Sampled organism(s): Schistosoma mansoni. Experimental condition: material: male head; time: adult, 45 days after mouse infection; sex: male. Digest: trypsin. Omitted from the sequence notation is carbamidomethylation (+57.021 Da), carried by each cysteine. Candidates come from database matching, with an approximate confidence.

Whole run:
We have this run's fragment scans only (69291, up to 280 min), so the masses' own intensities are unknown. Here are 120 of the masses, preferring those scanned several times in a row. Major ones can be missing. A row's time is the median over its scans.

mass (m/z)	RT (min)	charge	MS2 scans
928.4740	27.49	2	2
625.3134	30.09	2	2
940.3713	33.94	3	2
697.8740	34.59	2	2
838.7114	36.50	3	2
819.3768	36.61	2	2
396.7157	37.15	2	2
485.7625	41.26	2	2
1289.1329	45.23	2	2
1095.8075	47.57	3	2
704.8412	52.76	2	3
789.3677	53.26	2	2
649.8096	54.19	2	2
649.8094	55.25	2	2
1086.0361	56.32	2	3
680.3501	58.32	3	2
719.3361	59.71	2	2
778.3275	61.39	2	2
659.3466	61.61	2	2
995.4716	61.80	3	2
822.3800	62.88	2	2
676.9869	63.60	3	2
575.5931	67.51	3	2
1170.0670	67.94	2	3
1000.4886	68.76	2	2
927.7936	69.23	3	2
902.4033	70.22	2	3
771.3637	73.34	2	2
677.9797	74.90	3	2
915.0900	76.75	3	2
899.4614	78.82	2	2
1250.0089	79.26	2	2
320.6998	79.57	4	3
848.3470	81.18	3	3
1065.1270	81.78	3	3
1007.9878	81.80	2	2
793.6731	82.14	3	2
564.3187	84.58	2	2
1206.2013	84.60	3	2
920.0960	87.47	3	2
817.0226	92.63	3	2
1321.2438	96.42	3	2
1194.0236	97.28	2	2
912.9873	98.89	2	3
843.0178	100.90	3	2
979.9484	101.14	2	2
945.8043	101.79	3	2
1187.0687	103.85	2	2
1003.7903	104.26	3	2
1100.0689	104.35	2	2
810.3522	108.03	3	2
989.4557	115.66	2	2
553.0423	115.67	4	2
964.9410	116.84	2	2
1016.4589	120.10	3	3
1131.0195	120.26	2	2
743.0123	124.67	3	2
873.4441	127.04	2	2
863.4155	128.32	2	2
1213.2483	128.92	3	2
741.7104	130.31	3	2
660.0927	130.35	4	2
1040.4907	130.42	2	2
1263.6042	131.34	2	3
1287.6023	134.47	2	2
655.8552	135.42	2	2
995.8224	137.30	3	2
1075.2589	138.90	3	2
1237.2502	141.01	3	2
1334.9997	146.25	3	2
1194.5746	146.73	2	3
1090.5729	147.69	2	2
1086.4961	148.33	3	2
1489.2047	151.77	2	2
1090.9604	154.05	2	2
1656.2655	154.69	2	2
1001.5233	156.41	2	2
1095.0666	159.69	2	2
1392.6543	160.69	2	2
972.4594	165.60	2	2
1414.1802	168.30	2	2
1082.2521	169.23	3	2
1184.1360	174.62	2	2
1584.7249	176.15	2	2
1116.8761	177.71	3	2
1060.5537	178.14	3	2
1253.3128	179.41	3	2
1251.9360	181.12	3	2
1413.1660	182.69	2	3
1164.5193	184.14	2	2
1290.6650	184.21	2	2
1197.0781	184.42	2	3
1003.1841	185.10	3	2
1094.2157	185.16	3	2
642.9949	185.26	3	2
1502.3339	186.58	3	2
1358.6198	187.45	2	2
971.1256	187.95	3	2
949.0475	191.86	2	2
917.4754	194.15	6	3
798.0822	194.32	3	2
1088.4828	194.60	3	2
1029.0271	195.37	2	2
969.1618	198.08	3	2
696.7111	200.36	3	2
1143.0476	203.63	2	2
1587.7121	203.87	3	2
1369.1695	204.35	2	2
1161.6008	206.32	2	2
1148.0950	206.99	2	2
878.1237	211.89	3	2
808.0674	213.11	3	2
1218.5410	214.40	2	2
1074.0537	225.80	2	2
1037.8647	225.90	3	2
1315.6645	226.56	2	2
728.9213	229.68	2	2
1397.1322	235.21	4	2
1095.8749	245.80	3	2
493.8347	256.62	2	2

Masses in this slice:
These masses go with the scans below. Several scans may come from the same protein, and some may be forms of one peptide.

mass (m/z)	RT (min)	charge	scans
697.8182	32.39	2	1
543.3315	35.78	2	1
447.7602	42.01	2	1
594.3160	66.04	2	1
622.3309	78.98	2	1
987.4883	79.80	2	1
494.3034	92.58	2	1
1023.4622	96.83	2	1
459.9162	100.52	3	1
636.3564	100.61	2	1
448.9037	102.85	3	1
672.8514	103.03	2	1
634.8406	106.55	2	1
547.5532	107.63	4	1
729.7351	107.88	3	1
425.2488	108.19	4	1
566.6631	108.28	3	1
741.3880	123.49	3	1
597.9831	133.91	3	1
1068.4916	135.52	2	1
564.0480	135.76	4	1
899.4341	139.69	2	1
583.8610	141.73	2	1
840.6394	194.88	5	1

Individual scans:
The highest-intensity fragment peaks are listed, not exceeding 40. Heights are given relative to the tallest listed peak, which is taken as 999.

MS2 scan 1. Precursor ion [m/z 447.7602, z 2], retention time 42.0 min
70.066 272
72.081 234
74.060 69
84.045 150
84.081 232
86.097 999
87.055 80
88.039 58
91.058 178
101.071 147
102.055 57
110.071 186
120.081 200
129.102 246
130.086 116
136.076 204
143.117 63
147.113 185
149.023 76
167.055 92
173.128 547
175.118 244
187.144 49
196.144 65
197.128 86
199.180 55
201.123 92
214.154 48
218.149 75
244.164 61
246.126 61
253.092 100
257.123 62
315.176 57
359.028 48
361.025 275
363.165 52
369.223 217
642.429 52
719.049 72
Peak assignments: {"Q-NH3 immonium": 84.05, "L/I immonium": 86.10, "a1": 88.04, "Q immonium": 101.07, "H immonium": 110.07, "y1": 175.12, "b2": 253.09, "y5": 642.43}
Peptide candidates:
1. DHLLQLR | 0.40
2. SLQYALAK selected as M+1 | 0.05
Different peptides fit this precursor.
Source protein: Nesprin-1 (A0A5K4FED1), if the peptide is right

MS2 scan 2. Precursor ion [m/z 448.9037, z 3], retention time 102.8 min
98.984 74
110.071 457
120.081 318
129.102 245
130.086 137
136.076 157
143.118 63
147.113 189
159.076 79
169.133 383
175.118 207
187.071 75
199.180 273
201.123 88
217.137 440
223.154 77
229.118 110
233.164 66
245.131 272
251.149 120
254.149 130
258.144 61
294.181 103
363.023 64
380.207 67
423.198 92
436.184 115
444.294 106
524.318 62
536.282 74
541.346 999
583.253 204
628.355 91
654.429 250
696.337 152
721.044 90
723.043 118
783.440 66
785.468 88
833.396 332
Peak assignments: {"H immonium": 110.07, "F immonium": 120.08, "y1-H2O": 129.10, "y1-NH3": 130.09, "y1": 147.11, "a2": 199.18, "y2-H2O": 258.14, "DAVH internal": 423.20, "y3": 436.18, "y4": 583.25, "y5": 696.34, "y6": 833.40}
Peptide candidates:
1. LIDAVHLFCEK | 0.99
Source protein: Eukaryotic translation initiation factor 3 subunit M (A0A5K4F9L7)
Probably mixed in: LMLPGVLR, charge 2, m/z 449.78; its peaks: y1 175.12, b2 245.13, y4 444.29, y5 541.35, y6 654.43, y7 785.47

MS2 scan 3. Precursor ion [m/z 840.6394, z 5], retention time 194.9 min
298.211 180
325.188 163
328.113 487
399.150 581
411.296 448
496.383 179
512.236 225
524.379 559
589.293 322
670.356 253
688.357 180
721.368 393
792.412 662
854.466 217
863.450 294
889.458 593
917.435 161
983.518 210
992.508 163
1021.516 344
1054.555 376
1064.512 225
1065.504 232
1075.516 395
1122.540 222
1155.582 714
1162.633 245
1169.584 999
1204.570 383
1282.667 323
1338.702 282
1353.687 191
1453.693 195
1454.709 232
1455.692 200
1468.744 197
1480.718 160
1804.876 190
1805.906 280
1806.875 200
Peak assignments: {"PVQ internal": 325.19, "y6": 792.41, "y7": 889.46, "y9": 1075.52, "y10": 1204.57, "y12": 1480.72, "y15": 1804.88, "b16": 1806.88}
Peptide candidates:
1. CIISVLQDPSLLSHDQLYALKPVQYLEGEPVHDFFK | 0.60
Source protein: Eukaryotic translation initiation factor 3 subunit M (A0A5K4F9L7), if the peptide is right

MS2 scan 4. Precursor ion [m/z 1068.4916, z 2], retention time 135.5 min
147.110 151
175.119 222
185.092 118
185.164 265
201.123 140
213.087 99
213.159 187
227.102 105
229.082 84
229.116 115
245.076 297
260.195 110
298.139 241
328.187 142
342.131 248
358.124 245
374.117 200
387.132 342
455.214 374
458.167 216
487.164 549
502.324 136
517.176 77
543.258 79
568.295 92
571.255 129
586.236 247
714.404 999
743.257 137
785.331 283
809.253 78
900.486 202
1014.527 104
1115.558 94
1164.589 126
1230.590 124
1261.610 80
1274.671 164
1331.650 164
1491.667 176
Peak assignments: {"a2": 185.16, "b2": 213.16, "y2": 260.20, "b3": 328.19, "PDE internal": 342.13, "PDEL internal": 455.21, "y4": 502.32, "PDELI internal": 568.30, "y6": 714.40, "y7": 900.49, "y8": 1014.53, "y9": 1115.56, "y10": 1230.59, "y11": 1331.65, "y12": 1491.67}
Peptide candidates:
1. VLDSTECTDTNWPDELIK | 0.99
Source protein: Eukaryotic translation initiation factor 3 subunit M (A0A5K4F9L7)

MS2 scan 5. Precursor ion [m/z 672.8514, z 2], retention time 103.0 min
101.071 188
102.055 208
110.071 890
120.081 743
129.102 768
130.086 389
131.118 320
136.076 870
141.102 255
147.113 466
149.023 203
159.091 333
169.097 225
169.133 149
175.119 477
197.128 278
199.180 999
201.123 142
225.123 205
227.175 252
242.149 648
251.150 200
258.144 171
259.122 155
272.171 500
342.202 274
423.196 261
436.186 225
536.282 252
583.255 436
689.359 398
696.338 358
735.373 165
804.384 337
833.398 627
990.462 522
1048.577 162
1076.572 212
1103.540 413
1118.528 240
Same neutral mass as scan 2, in a different charge state and at about the same time. Shared peaks include that scan's y1, y3, y4, y5 and y6.
Peak assignments: {"E immonium": 102.06, "H immonium": 110.07, "F immonium": 120.08, "y1-H2O": 129.10, "y1-NH3": 130.09, "y1": 147.11, "a2": 199.18, "b2": 227.18, "HL internal": 251.15, "y2-H2O": 258.14, "b3": 342.20, "DAVH internal": 423.20, "y3": 436.19, "y4": 583.26, "y5": 696.34, "y6": 833.40, "y9": 1118.53}
Peptide candidates:
1. LIDAVHLFCEK | 0.99
Source protein: Eukaryotic translation initiation factor 3 subunit M (A0A5K4F9L7)

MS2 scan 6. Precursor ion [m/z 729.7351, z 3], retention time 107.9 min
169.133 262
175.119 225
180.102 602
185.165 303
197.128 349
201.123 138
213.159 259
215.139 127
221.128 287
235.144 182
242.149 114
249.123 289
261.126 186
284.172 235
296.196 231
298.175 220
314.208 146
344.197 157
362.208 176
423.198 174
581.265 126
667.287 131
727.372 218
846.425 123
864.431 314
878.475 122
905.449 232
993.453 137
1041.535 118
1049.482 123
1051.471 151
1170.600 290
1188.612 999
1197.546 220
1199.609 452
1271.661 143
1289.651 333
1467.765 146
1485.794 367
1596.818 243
Peak assignments: {"PV-CO internal": 169.13, "a2": 185.17, "PV internal": 197.13, "VT internal": 201.12, "b2": 213.16, "LT internal": 215.14, "TF-CO internal": 221.13, "LQ internal": 242.15, "TF internal": 249.12, "y2": 284.17, "b3-H2O": 296.20, "PVT internal": 298.18, "b3": 314.21, "LTF-H2O internal": 344.20, "LTF internal": 362.21, "y6": 727.37, "y7-H2O": 846.43, "y7": 864.43, "y10-H2O": 1170.60, "y10": 1188.61, "y11": 1289.65, "y13-H2O": 1467.77, "y14-NH3": 1596.82}
Peptide candidates:
1. VLTFLQPVTPNIHTVQDHK | 0.90
Source protein: Nesprin-1 (A0A5K4FED1)

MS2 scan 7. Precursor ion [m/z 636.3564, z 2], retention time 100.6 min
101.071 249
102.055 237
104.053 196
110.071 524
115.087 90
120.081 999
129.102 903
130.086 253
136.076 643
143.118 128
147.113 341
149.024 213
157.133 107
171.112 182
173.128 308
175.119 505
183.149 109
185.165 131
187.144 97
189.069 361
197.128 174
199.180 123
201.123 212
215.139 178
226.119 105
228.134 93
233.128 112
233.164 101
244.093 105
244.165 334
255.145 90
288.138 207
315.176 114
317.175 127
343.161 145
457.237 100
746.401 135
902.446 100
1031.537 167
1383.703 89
Peak assignments: {"E immonium": 102.06, "M immonium": 104.05, "y1-H2O": 129.10, "y1-NH3": 130.09, "y1": 147.11, "b2": 189.07, "y2": 244.17, "b3": 288.14}
Peptide candidates:
1. MGVLNEVITAPK | 0.90
Source protein: Eukaryotic translation initiation factor 3 subunit M (A0A5K4F9L7)

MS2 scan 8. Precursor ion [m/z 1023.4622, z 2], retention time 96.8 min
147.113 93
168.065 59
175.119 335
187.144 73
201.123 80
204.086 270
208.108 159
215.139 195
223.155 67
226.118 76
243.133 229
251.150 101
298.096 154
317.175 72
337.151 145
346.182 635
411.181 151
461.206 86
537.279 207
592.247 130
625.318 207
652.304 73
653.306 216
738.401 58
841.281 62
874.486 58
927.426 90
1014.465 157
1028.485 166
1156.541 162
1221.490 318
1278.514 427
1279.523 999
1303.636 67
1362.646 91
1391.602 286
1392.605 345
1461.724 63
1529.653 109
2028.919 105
Peak assignments: {"y1": 175.12, "b2-H2O": 208.11, "b2": 226.12, "b3-NH3": 337.15, "y5": 537.28, "y6": 652.30, "y8": 927.43, "parent-H2O(2+)": 1014.47, "y9": 1028.49, "y10": 1156.54}
Peptide candidates:
1. QPQSSTNFQTFQDSGFAR | 0.90
Source protein: Nesprin-1 (A0A5K4FED1)

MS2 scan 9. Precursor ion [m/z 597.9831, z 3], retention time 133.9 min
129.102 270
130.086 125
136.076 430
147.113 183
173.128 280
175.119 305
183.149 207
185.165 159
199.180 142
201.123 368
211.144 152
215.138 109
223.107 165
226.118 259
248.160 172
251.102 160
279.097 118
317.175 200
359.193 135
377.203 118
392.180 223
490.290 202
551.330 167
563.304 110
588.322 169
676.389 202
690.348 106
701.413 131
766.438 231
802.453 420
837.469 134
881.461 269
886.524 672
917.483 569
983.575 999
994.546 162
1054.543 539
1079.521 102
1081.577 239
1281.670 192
Peak assignments: {"y1": 175.12, "b2": 226.12, "y4": 588.32, "y5": 701.41, "y6": 802.45, "y7": 917.48, "y8": 1054.54, "y10": 1281.67}
Peptide candidates:
1. PQWVNLHDTLVQWR | 0.99
Source protein: Eukaryotic translation initiation factor 3 subunit M (A0A5K4F9L7)

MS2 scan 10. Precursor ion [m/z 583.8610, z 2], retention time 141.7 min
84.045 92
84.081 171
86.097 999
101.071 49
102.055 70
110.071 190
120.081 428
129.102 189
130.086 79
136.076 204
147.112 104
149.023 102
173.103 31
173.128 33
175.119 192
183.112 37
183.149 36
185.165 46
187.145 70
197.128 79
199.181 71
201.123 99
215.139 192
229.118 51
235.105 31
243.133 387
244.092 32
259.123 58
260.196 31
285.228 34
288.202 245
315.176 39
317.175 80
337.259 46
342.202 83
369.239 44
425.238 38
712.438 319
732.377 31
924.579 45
Peak assignments: {"E-H2O immonium": 84.05, "L/I immonium": 86.10, "E immonium": 102.06, "y1": 175.12, "PV internal": 197.13, "EV-CO internal": 201.12, "a2": 215.14, "EV internal": 229.12, "b2": 243.13, "y2": 288.20, "b3": 342.20, "PVID internal": 425.24, "y6": 712.44, "y8": 924.58}
Peptide candidates:
1. LEVIPVIDLR | 0.99
Source protein: Nesprin-1 (A0A5K4FED1)

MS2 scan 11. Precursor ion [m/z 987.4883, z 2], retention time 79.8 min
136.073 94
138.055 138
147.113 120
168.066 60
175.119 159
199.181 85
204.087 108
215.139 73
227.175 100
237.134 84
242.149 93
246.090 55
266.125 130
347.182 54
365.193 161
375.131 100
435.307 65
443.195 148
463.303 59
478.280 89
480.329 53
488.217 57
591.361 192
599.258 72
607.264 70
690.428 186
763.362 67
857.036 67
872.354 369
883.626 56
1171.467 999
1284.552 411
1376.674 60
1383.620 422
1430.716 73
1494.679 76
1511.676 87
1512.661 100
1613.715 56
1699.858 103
Peak assignments: {"Y immonium": 136.07, "y1": 175.12, "a2": 199.18, "b2": 227.18, "VH internal": 237.13, "HQ internal": 266.13, "VHQ internal": 365.19, "a4": 435.31, "b4": 463.30, "IVHQ internal": 478.28, "b5": 591.36, "y4": 599.26, "b6": 690.43, "y7": 872.35, "y10": 1171.47, "y11": 1284.55, "y12": 1383.62, "y13": 1511.68}
Peptide candidates:
1. LIVHQVIPSDSGEYTCR | 0.99
Source protein: Nesprin-1 (A0A5K4FED1)

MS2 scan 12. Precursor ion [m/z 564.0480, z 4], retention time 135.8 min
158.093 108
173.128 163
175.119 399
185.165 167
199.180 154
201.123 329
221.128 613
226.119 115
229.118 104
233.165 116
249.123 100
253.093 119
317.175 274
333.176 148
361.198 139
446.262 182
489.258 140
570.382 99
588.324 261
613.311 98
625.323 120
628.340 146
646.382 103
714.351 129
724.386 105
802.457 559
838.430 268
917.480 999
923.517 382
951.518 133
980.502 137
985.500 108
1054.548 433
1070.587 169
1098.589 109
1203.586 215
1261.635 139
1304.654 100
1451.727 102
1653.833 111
Compared with scan 9, the neutral mass is about 461.24 Da heavier. Shared peaks include scan 9's y1, y4, y6, y7 and y8.
Peak assignments: {"y1-NH3": 158.09, "y1": 175.12, "a2": 221.13, "PQ internal": 226.12, "b2": 249.12, "HD internal": 253.09, "y2": 361.20, "y3": 489.26, "y4": 588.32, "y6": 802.46, "y7": 917.48, "y8": 1054.55, "b12": 1451.73}
Peptide candidates:
1. TFGRPQWVNLHDTLVQWR | 0.90
Source protein: Eukaryotic translation initiation factor 3 subunit M (A0A5K4F9L7)

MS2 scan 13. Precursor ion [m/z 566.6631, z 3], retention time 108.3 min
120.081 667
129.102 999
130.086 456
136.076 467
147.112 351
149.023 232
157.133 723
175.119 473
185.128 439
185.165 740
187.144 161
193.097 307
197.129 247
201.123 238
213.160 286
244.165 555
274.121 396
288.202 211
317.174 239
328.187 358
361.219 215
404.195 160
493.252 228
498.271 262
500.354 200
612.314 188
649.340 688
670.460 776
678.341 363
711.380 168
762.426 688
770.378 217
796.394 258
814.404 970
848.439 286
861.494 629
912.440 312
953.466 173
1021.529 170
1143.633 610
Peak assignments: {"F immonium": 120.08, "y1-H2O": 129.10, "y1-NH3": 130.09, "y1": 147.11, "a2": 185.17, "b2": 213.16, "b3": 328.19, "y4": 498.27, "y5": 612.31, "y6": 711.38, "y7": 848.44, "y10": 1143.63}
Peptide candidates:
1. VLDVKPVVHVNFGFK | 0.99
Source protein: V-type proton ATPase subunit G (G4VCG8)

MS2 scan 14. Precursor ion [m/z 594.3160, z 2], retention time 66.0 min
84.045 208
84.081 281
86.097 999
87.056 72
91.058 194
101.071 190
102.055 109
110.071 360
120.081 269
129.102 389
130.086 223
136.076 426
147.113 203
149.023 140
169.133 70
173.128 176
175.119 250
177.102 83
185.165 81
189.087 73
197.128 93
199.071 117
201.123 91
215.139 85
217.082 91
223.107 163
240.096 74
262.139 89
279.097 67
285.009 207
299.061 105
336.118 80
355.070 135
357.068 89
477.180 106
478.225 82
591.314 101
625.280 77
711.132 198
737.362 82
Peak assignments: {"Q-NH3 immonium": 84.05, "K-NH3 immonium": 84.08, "L/I immonium": 86.10, "Q immonium": 101.07, "y1-H2O": 129.10, "y1-NH3": 130.09, "y1": 147.11, "a2": 189.09, "b2-H2O": 199.07, "b2": 217.08, "y2": 262.14}
Peptide candidates:
1. DTQLQQIVDK | 0.90
Source protein: Putative calcineurin B (G4VPT6)

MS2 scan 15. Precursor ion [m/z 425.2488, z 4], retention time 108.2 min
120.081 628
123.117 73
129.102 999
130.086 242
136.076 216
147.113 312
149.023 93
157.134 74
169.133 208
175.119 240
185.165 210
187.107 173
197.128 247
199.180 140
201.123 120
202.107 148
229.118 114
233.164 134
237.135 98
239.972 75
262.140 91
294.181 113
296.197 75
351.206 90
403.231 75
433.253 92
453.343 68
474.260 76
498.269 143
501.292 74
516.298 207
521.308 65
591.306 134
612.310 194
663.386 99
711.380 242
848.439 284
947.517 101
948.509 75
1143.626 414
Same neutral mass as scan 13, at another charge and at about the same time. The peaks in common include scan 13's y1, y4, y5, y6, y7 and y10.
Peak assignments: {"F immonium": 120.08, "y1-H2O": 129.10, "y1-NH3": 130.09, "y1": 147.11, "PV-CO internal": 169.13, "a2": 185.17, "PV internal": 197.13, "LD-CO internal": 201.12, "LD internal": 229.12, "VH internal": 237.14, "y2": 294.18, "PVV internal": 296.20, "y3": 351.21, "PVVH internal": 433.25, "y8(2+)": 474.26, "y4": 498.27, "y5": 612.31, "y6": 711.38, "y7": 848.44, "y8": 947.52, "y10": 1143.63}
Peptide candidates:
1. VLDVKPVVHVNFGFK | 0.99
Source protein: V-type proton ATPase subunit G (G4VCG8)

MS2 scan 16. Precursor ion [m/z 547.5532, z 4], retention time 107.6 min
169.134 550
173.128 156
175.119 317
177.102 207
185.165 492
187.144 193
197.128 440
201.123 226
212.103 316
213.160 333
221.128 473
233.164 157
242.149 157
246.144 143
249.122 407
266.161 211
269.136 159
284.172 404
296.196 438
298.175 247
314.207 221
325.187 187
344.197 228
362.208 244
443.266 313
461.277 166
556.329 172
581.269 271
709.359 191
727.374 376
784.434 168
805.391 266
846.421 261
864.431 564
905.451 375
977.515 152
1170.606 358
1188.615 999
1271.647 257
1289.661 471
Same neutral mass as scan 6, in a different charge state and at about the same time. The peaks in common include scan 6's b2, b3, y2, y6, y7, y10 and y11.
Peak assignments: {"PV-CO internal": 169.13, "VT-CO internal": 173.13, "a2": 185.17, "PV internal": 197.13, "VT internal": 201.12, "PN internal": 212.10, "b2": 213.16, "TF-CO internal": 221.13, "LQ internal": 242.15, "TF internal": 249.12, "y2-H2O": 266.16, "y2": 284.17, "b3-H2O": 296.20, "PVT internal": 298.18, "b3": 314.21, "QPV internal": 325.19, "LTF-H2O internal": 344.20, "LTF internal": 362.21, "b4-H2O": 443.27, "b4": 461.28, "y6-H2O": 709.36, "y6": 727.37, "y7-H2O": 846.42, "y7": 864.43, "y8": 977.52, "y10-H2O": 1170.61, "y10": 1188.62, "y11-H2O": 1271.65, "y11": 1289.66}
Peptide candidates:
1. VLTFLQPVTPNIHTVQDHK | 0.99
Source protein: Nesprin-1 (A0A5K4FED1)

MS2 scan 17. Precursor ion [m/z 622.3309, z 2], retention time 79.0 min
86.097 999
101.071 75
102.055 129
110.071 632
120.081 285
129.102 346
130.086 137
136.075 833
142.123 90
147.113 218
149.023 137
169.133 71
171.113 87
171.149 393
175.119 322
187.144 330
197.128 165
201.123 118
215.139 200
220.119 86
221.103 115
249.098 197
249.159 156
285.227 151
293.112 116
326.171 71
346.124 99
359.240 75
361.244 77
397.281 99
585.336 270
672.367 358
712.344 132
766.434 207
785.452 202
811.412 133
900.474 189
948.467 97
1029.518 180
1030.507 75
Peak assignments: {"L/I immonium": 86.10, "E immonium": 102.06, "y1": 175.12, "a2": 187.14, "b2-H2O": 197.13, "b2": 215.14, "b3-H2O": 326.17, "TED internal": 346.12, "y3": 359.24, "y5": 585.34, "y6": 672.37, "y7": 785.45, "y8": 900.47, "y9": 1029.52}
Peptide candidates:
1. LTEDISPEALR | 0.99
Source protein: Tar DNA-binding protein, putative (A0A3Q0KFT4)

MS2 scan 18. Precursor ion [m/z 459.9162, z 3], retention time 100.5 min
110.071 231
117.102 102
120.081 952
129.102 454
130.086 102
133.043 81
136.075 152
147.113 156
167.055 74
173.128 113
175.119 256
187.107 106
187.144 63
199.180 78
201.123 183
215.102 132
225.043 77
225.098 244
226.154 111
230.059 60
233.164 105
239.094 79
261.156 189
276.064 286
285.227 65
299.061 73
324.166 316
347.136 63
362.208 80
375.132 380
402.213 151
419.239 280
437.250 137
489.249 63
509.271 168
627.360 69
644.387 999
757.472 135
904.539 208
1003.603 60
Peak assignments: {"F immonium": 120.08, "C(cam) immonium": 133.04, "y1": 175.12, "DV-CO internal": 187.11, "DV internal": 215.10, "PK internal": 226.15, "CD internal": 276.06, "a3": 347.14, "b3": 375.13, "y3-NH3": 402.21, "y3": 419.24, "y5-NH3": 627.36, "y5": 644.39, "y6": 757.47, "y7": 904.54, "y8": 1003.60}
Peptide candidates:
1. VCDVFIPKPFR | 0.98
Source protein: Tar DNA-binding protein, putative (A0A3Q0KFT4)

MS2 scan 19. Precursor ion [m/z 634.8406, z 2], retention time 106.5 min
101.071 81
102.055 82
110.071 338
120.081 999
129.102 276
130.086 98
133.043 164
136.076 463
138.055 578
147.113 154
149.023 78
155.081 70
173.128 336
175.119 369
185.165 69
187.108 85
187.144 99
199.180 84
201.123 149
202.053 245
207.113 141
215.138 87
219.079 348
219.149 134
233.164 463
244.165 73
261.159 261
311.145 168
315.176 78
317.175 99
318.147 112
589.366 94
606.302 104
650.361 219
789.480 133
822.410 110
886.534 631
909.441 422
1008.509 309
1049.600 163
Peak assignments: {"F immonium": 120.08, "y1": 175.12, "a2": 233.16, "b2": 261.16, "y5": 650.36, "y7": 822.41, "y8": 909.44, "y9": 1008.51}
Peptide candidates:
1. IFVSGDLNTFR | 0.90
Source protein: Eukaryotic translation initiation factor 3 subunit M (A0A5K4F9L7)

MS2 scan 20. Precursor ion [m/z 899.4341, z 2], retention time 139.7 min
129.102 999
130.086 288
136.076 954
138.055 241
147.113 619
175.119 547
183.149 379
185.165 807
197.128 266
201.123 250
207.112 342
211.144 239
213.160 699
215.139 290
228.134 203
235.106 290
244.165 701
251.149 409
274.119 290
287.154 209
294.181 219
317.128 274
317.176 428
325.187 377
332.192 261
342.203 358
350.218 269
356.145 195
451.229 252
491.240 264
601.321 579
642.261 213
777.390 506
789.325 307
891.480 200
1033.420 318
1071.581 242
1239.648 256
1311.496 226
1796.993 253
Peak assignments: {"y1-H2O": 129.10, "y1-NH3": 130.09, "y1": 147.11, "a2": 185.17, "b2": 213.16, "y2": 294.18, "b3": 342.20}
Peptide candidates:
1. VIEIFDTDGNGEVDFK | 0.60
Source protein: Putative calcineurin B (G4VPT6), if the peptide is right

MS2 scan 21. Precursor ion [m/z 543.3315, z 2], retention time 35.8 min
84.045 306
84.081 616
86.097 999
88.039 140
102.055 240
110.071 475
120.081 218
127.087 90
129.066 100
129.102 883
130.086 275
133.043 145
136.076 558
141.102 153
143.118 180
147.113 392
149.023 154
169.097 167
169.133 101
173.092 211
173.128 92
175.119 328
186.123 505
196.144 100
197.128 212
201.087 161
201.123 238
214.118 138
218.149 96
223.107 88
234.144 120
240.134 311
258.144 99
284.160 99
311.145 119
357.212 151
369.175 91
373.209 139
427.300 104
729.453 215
Peak assignments: {"E-H2O immonium": 84.05, "K-NH3 immonium": 84.08, "L/I immonium": 86.10, "a1": 102.06, "y1-H2O": 129.10, "y1-NH3": 130.09, "y1": 147.11, "y2": 234.14, "b2-H2O": 240.13, "b2": 258.14, "PVS internal": 284.16, "b3": 357.21, "y7": 729.45}
Peptide candidates:
1. EKVPVSIVSK | 0.90
Source protein: Nesprin-1 (A0A5K4FED1)

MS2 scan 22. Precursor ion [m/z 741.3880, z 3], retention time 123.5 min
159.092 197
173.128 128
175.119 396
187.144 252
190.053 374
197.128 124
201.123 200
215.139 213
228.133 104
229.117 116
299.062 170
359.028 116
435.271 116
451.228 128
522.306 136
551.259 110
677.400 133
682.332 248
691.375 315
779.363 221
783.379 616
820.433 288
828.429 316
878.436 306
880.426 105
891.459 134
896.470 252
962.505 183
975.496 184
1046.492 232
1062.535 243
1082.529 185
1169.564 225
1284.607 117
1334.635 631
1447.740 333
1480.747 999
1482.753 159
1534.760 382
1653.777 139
Peak assignments: {"y1": 175.12, "a2": 187.14, "b2-H2O": 197.13, "b2": 215.14, "y4": 522.31, "y5": 682.33, "y6": 783.38, "y7": 896.47, "y9": 1082.53, "y10": 1169.56, "y11": 1284.61}
Peptide candidates:
1. LTINKPGTLDSGEITCFVTR | 0.90
Source protein: Nesprin-1 (A0A5K4FED1)

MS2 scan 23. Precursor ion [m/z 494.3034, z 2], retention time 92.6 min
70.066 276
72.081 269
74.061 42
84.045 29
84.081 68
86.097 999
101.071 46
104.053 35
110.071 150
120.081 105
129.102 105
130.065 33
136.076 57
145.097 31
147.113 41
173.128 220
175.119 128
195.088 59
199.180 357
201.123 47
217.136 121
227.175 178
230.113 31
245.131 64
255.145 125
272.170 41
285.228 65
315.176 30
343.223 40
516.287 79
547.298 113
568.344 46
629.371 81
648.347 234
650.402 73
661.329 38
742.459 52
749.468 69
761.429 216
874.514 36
Peak assignments: {"P immonium": 70.07, "T immonium": 74.06, "L/I immonium": 86.10, "F immonium": 120.08, "y1": 175.12, "a2": 199.18, "b2": 227.18, "TGA internal": 230.11, "y2-NH3": 255.15, "y2": 272.17, "y5": 547.30, "y6": 648.35, "y7": 761.43, "y8": 874.51}
Peptide candidates:
1. ILITGAFPR | 0.99
Source protein: Eukaryotic translation initiation factor 3 subunit M (A0A5K4F9L7)

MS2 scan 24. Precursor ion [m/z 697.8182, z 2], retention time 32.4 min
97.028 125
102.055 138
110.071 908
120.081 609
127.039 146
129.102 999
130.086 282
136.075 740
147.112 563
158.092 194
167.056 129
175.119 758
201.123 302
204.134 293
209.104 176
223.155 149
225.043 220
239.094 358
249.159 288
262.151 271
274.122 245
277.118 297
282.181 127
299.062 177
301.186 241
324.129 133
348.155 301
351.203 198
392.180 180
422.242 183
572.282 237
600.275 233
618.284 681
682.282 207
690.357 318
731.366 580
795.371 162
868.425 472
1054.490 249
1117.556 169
Peak assignments: {"E immonium": 102.06, "H immonium": 110.07, "Y immonium": 136.08, "y1-NH3": 158.09, "y1": 175.12, "a2": 249.16, "y2": 262.15, "DAH internal": 324.13, "b3": 392.18, "a5": 572.28, "b5": 600.28, "y6-CH4SO": 618.28, "y6": 682.28, "y7-CH4SO": 731.37, "y7": 795.37, "y8-CH4SO": 868.43, "y10-CH4SO": 1054.49}
Peptide candidates:
1. LYDAHISM[+15.9949]GESR | 0.90
Source protein: Eukaryotic translation initiation factor 3 subunit M (A0A5K4F9L7)

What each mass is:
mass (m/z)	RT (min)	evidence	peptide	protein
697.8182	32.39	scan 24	LYDAHISM[+15.9949]GESR	Eukaryotic translation initiation factor 3 subunit M (A0A5K4F9L7)
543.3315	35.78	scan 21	EKVPVSIVSK	Nesprin-1 (A0A5K4FED1)
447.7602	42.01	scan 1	DHLLQLR (only a guess)	Nesprin-1 (A0A5K4FED1), if the peptide is right
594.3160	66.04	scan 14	DTQLQQIVDK	Putative calcineurin B (G4VPT6)
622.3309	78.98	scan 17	LTEDISPEALR	Tar DNA-binding protein, putative (A0A3Q0KFT4)
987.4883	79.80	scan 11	LIVHQVIPSDSGEYTCR	Nesprin-1 (A0A5K4FED1)
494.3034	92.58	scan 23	ILITGAFPR	Eukaryotic translation initiation factor 3 subunit M (A0A5K4F9L7)
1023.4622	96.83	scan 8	QPQSSTNFQTFQDSGFAR	Nesprin-1 (A0A5K4FED1)
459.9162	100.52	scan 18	VCDVFIPKPFR	Tar DNA-binding protein, putative (A0A3Q0KFT4)
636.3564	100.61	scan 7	MGVLNEVITAPK	Eukaryotic translation initiation factor 3 subunit M (A0A5K4F9L7)
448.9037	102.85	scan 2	LIDAVHLFCEK	Eukaryotic translation initiation factor 3 subunit M (A0A5K4F9L7)
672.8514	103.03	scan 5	LIDAVHLFCEK	Eukaryotic translation initiation factor 3 subunit M (A0A5K4F9L7)
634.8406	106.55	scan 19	IFVSGDLNTFR	Eukaryotic translation initiation factor 3 subunit M (A0A5K4F9L7)
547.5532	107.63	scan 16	VLTFLQPVTPNIHTVQDHK	Nesprin-1 (A0A5K4FED1)
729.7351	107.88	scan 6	VLTFLQPVTPNIHTVQDHK	Nesprin-1 (A0A5K4FED1)
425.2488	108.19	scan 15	VLDVKPVVHVNFGFK	V-type proton ATPase subunit G (G4VCG8)
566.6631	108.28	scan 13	VLDVKPVVHVNFGFK	V-type proton ATPase subunit G (G4VCG8)
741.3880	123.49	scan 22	LTINKPGTLDSGEITCFVTR	Nesprin-1 (A0A5K4FED1)
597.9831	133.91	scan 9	PQWVNLHDTLVQWR	Eukaryotic translation initiation factor 3 subunit M (A0A5K4F9L7)
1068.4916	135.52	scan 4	VLDSTECTDTNWPDELIK	Eukaryotic translation initiation factor 3 subunit M (A0A5K4F9L7)
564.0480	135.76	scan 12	TFGRPQWVNLHDTLVQWR	Eukaryotic translation initiation factor 3 subunit M (A0A5K4F9L7)
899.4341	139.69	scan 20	VIEIFDTDGNGEVDFK (uncertain)	Putative calcineurin B (G4VPT6), if the peptide is right
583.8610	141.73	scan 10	LEVIPVIDLR	Nesprin-1 (A0A5K4FED1)
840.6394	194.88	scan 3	CIISVLQDPSLLSHDQLYALKPVQYLEGEPVHDFFK (uncertain)	Eukaryotic translation initiation factor 3 subunit M (A0A5K4F9L7), if the peptide is right

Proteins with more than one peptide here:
- Scans 2, 4, 5, 7, 9, 12, 19, 23 and 24: 8 peptides of Eukaryotic translation initiation factor 3 subunit M (A0A5K4F9L7). These scans cover residues 29-46, 84-94, 141-152, 175-186, 250-260 and 339-365 of its 384 residues. Scan 3 may belong here too.
- Scans 6, 8, 10, 11, 16, 21 and 22: 6 peptides of Nesprin-1 (A0A5K4FED1). These scans cover residues 1738-1755, 3355-3364, 4086-4105, 4499-4517, 4562-4578 and 5583-5592 of its 5676 residues. Scan 1 may belong here too.
- Scans 17 and 18: 2 peptides of Tar DNA-binding protein, putative (A0A3Q0KFT4). These scans cover residues 202-212 and 221-231 of its 446 residues.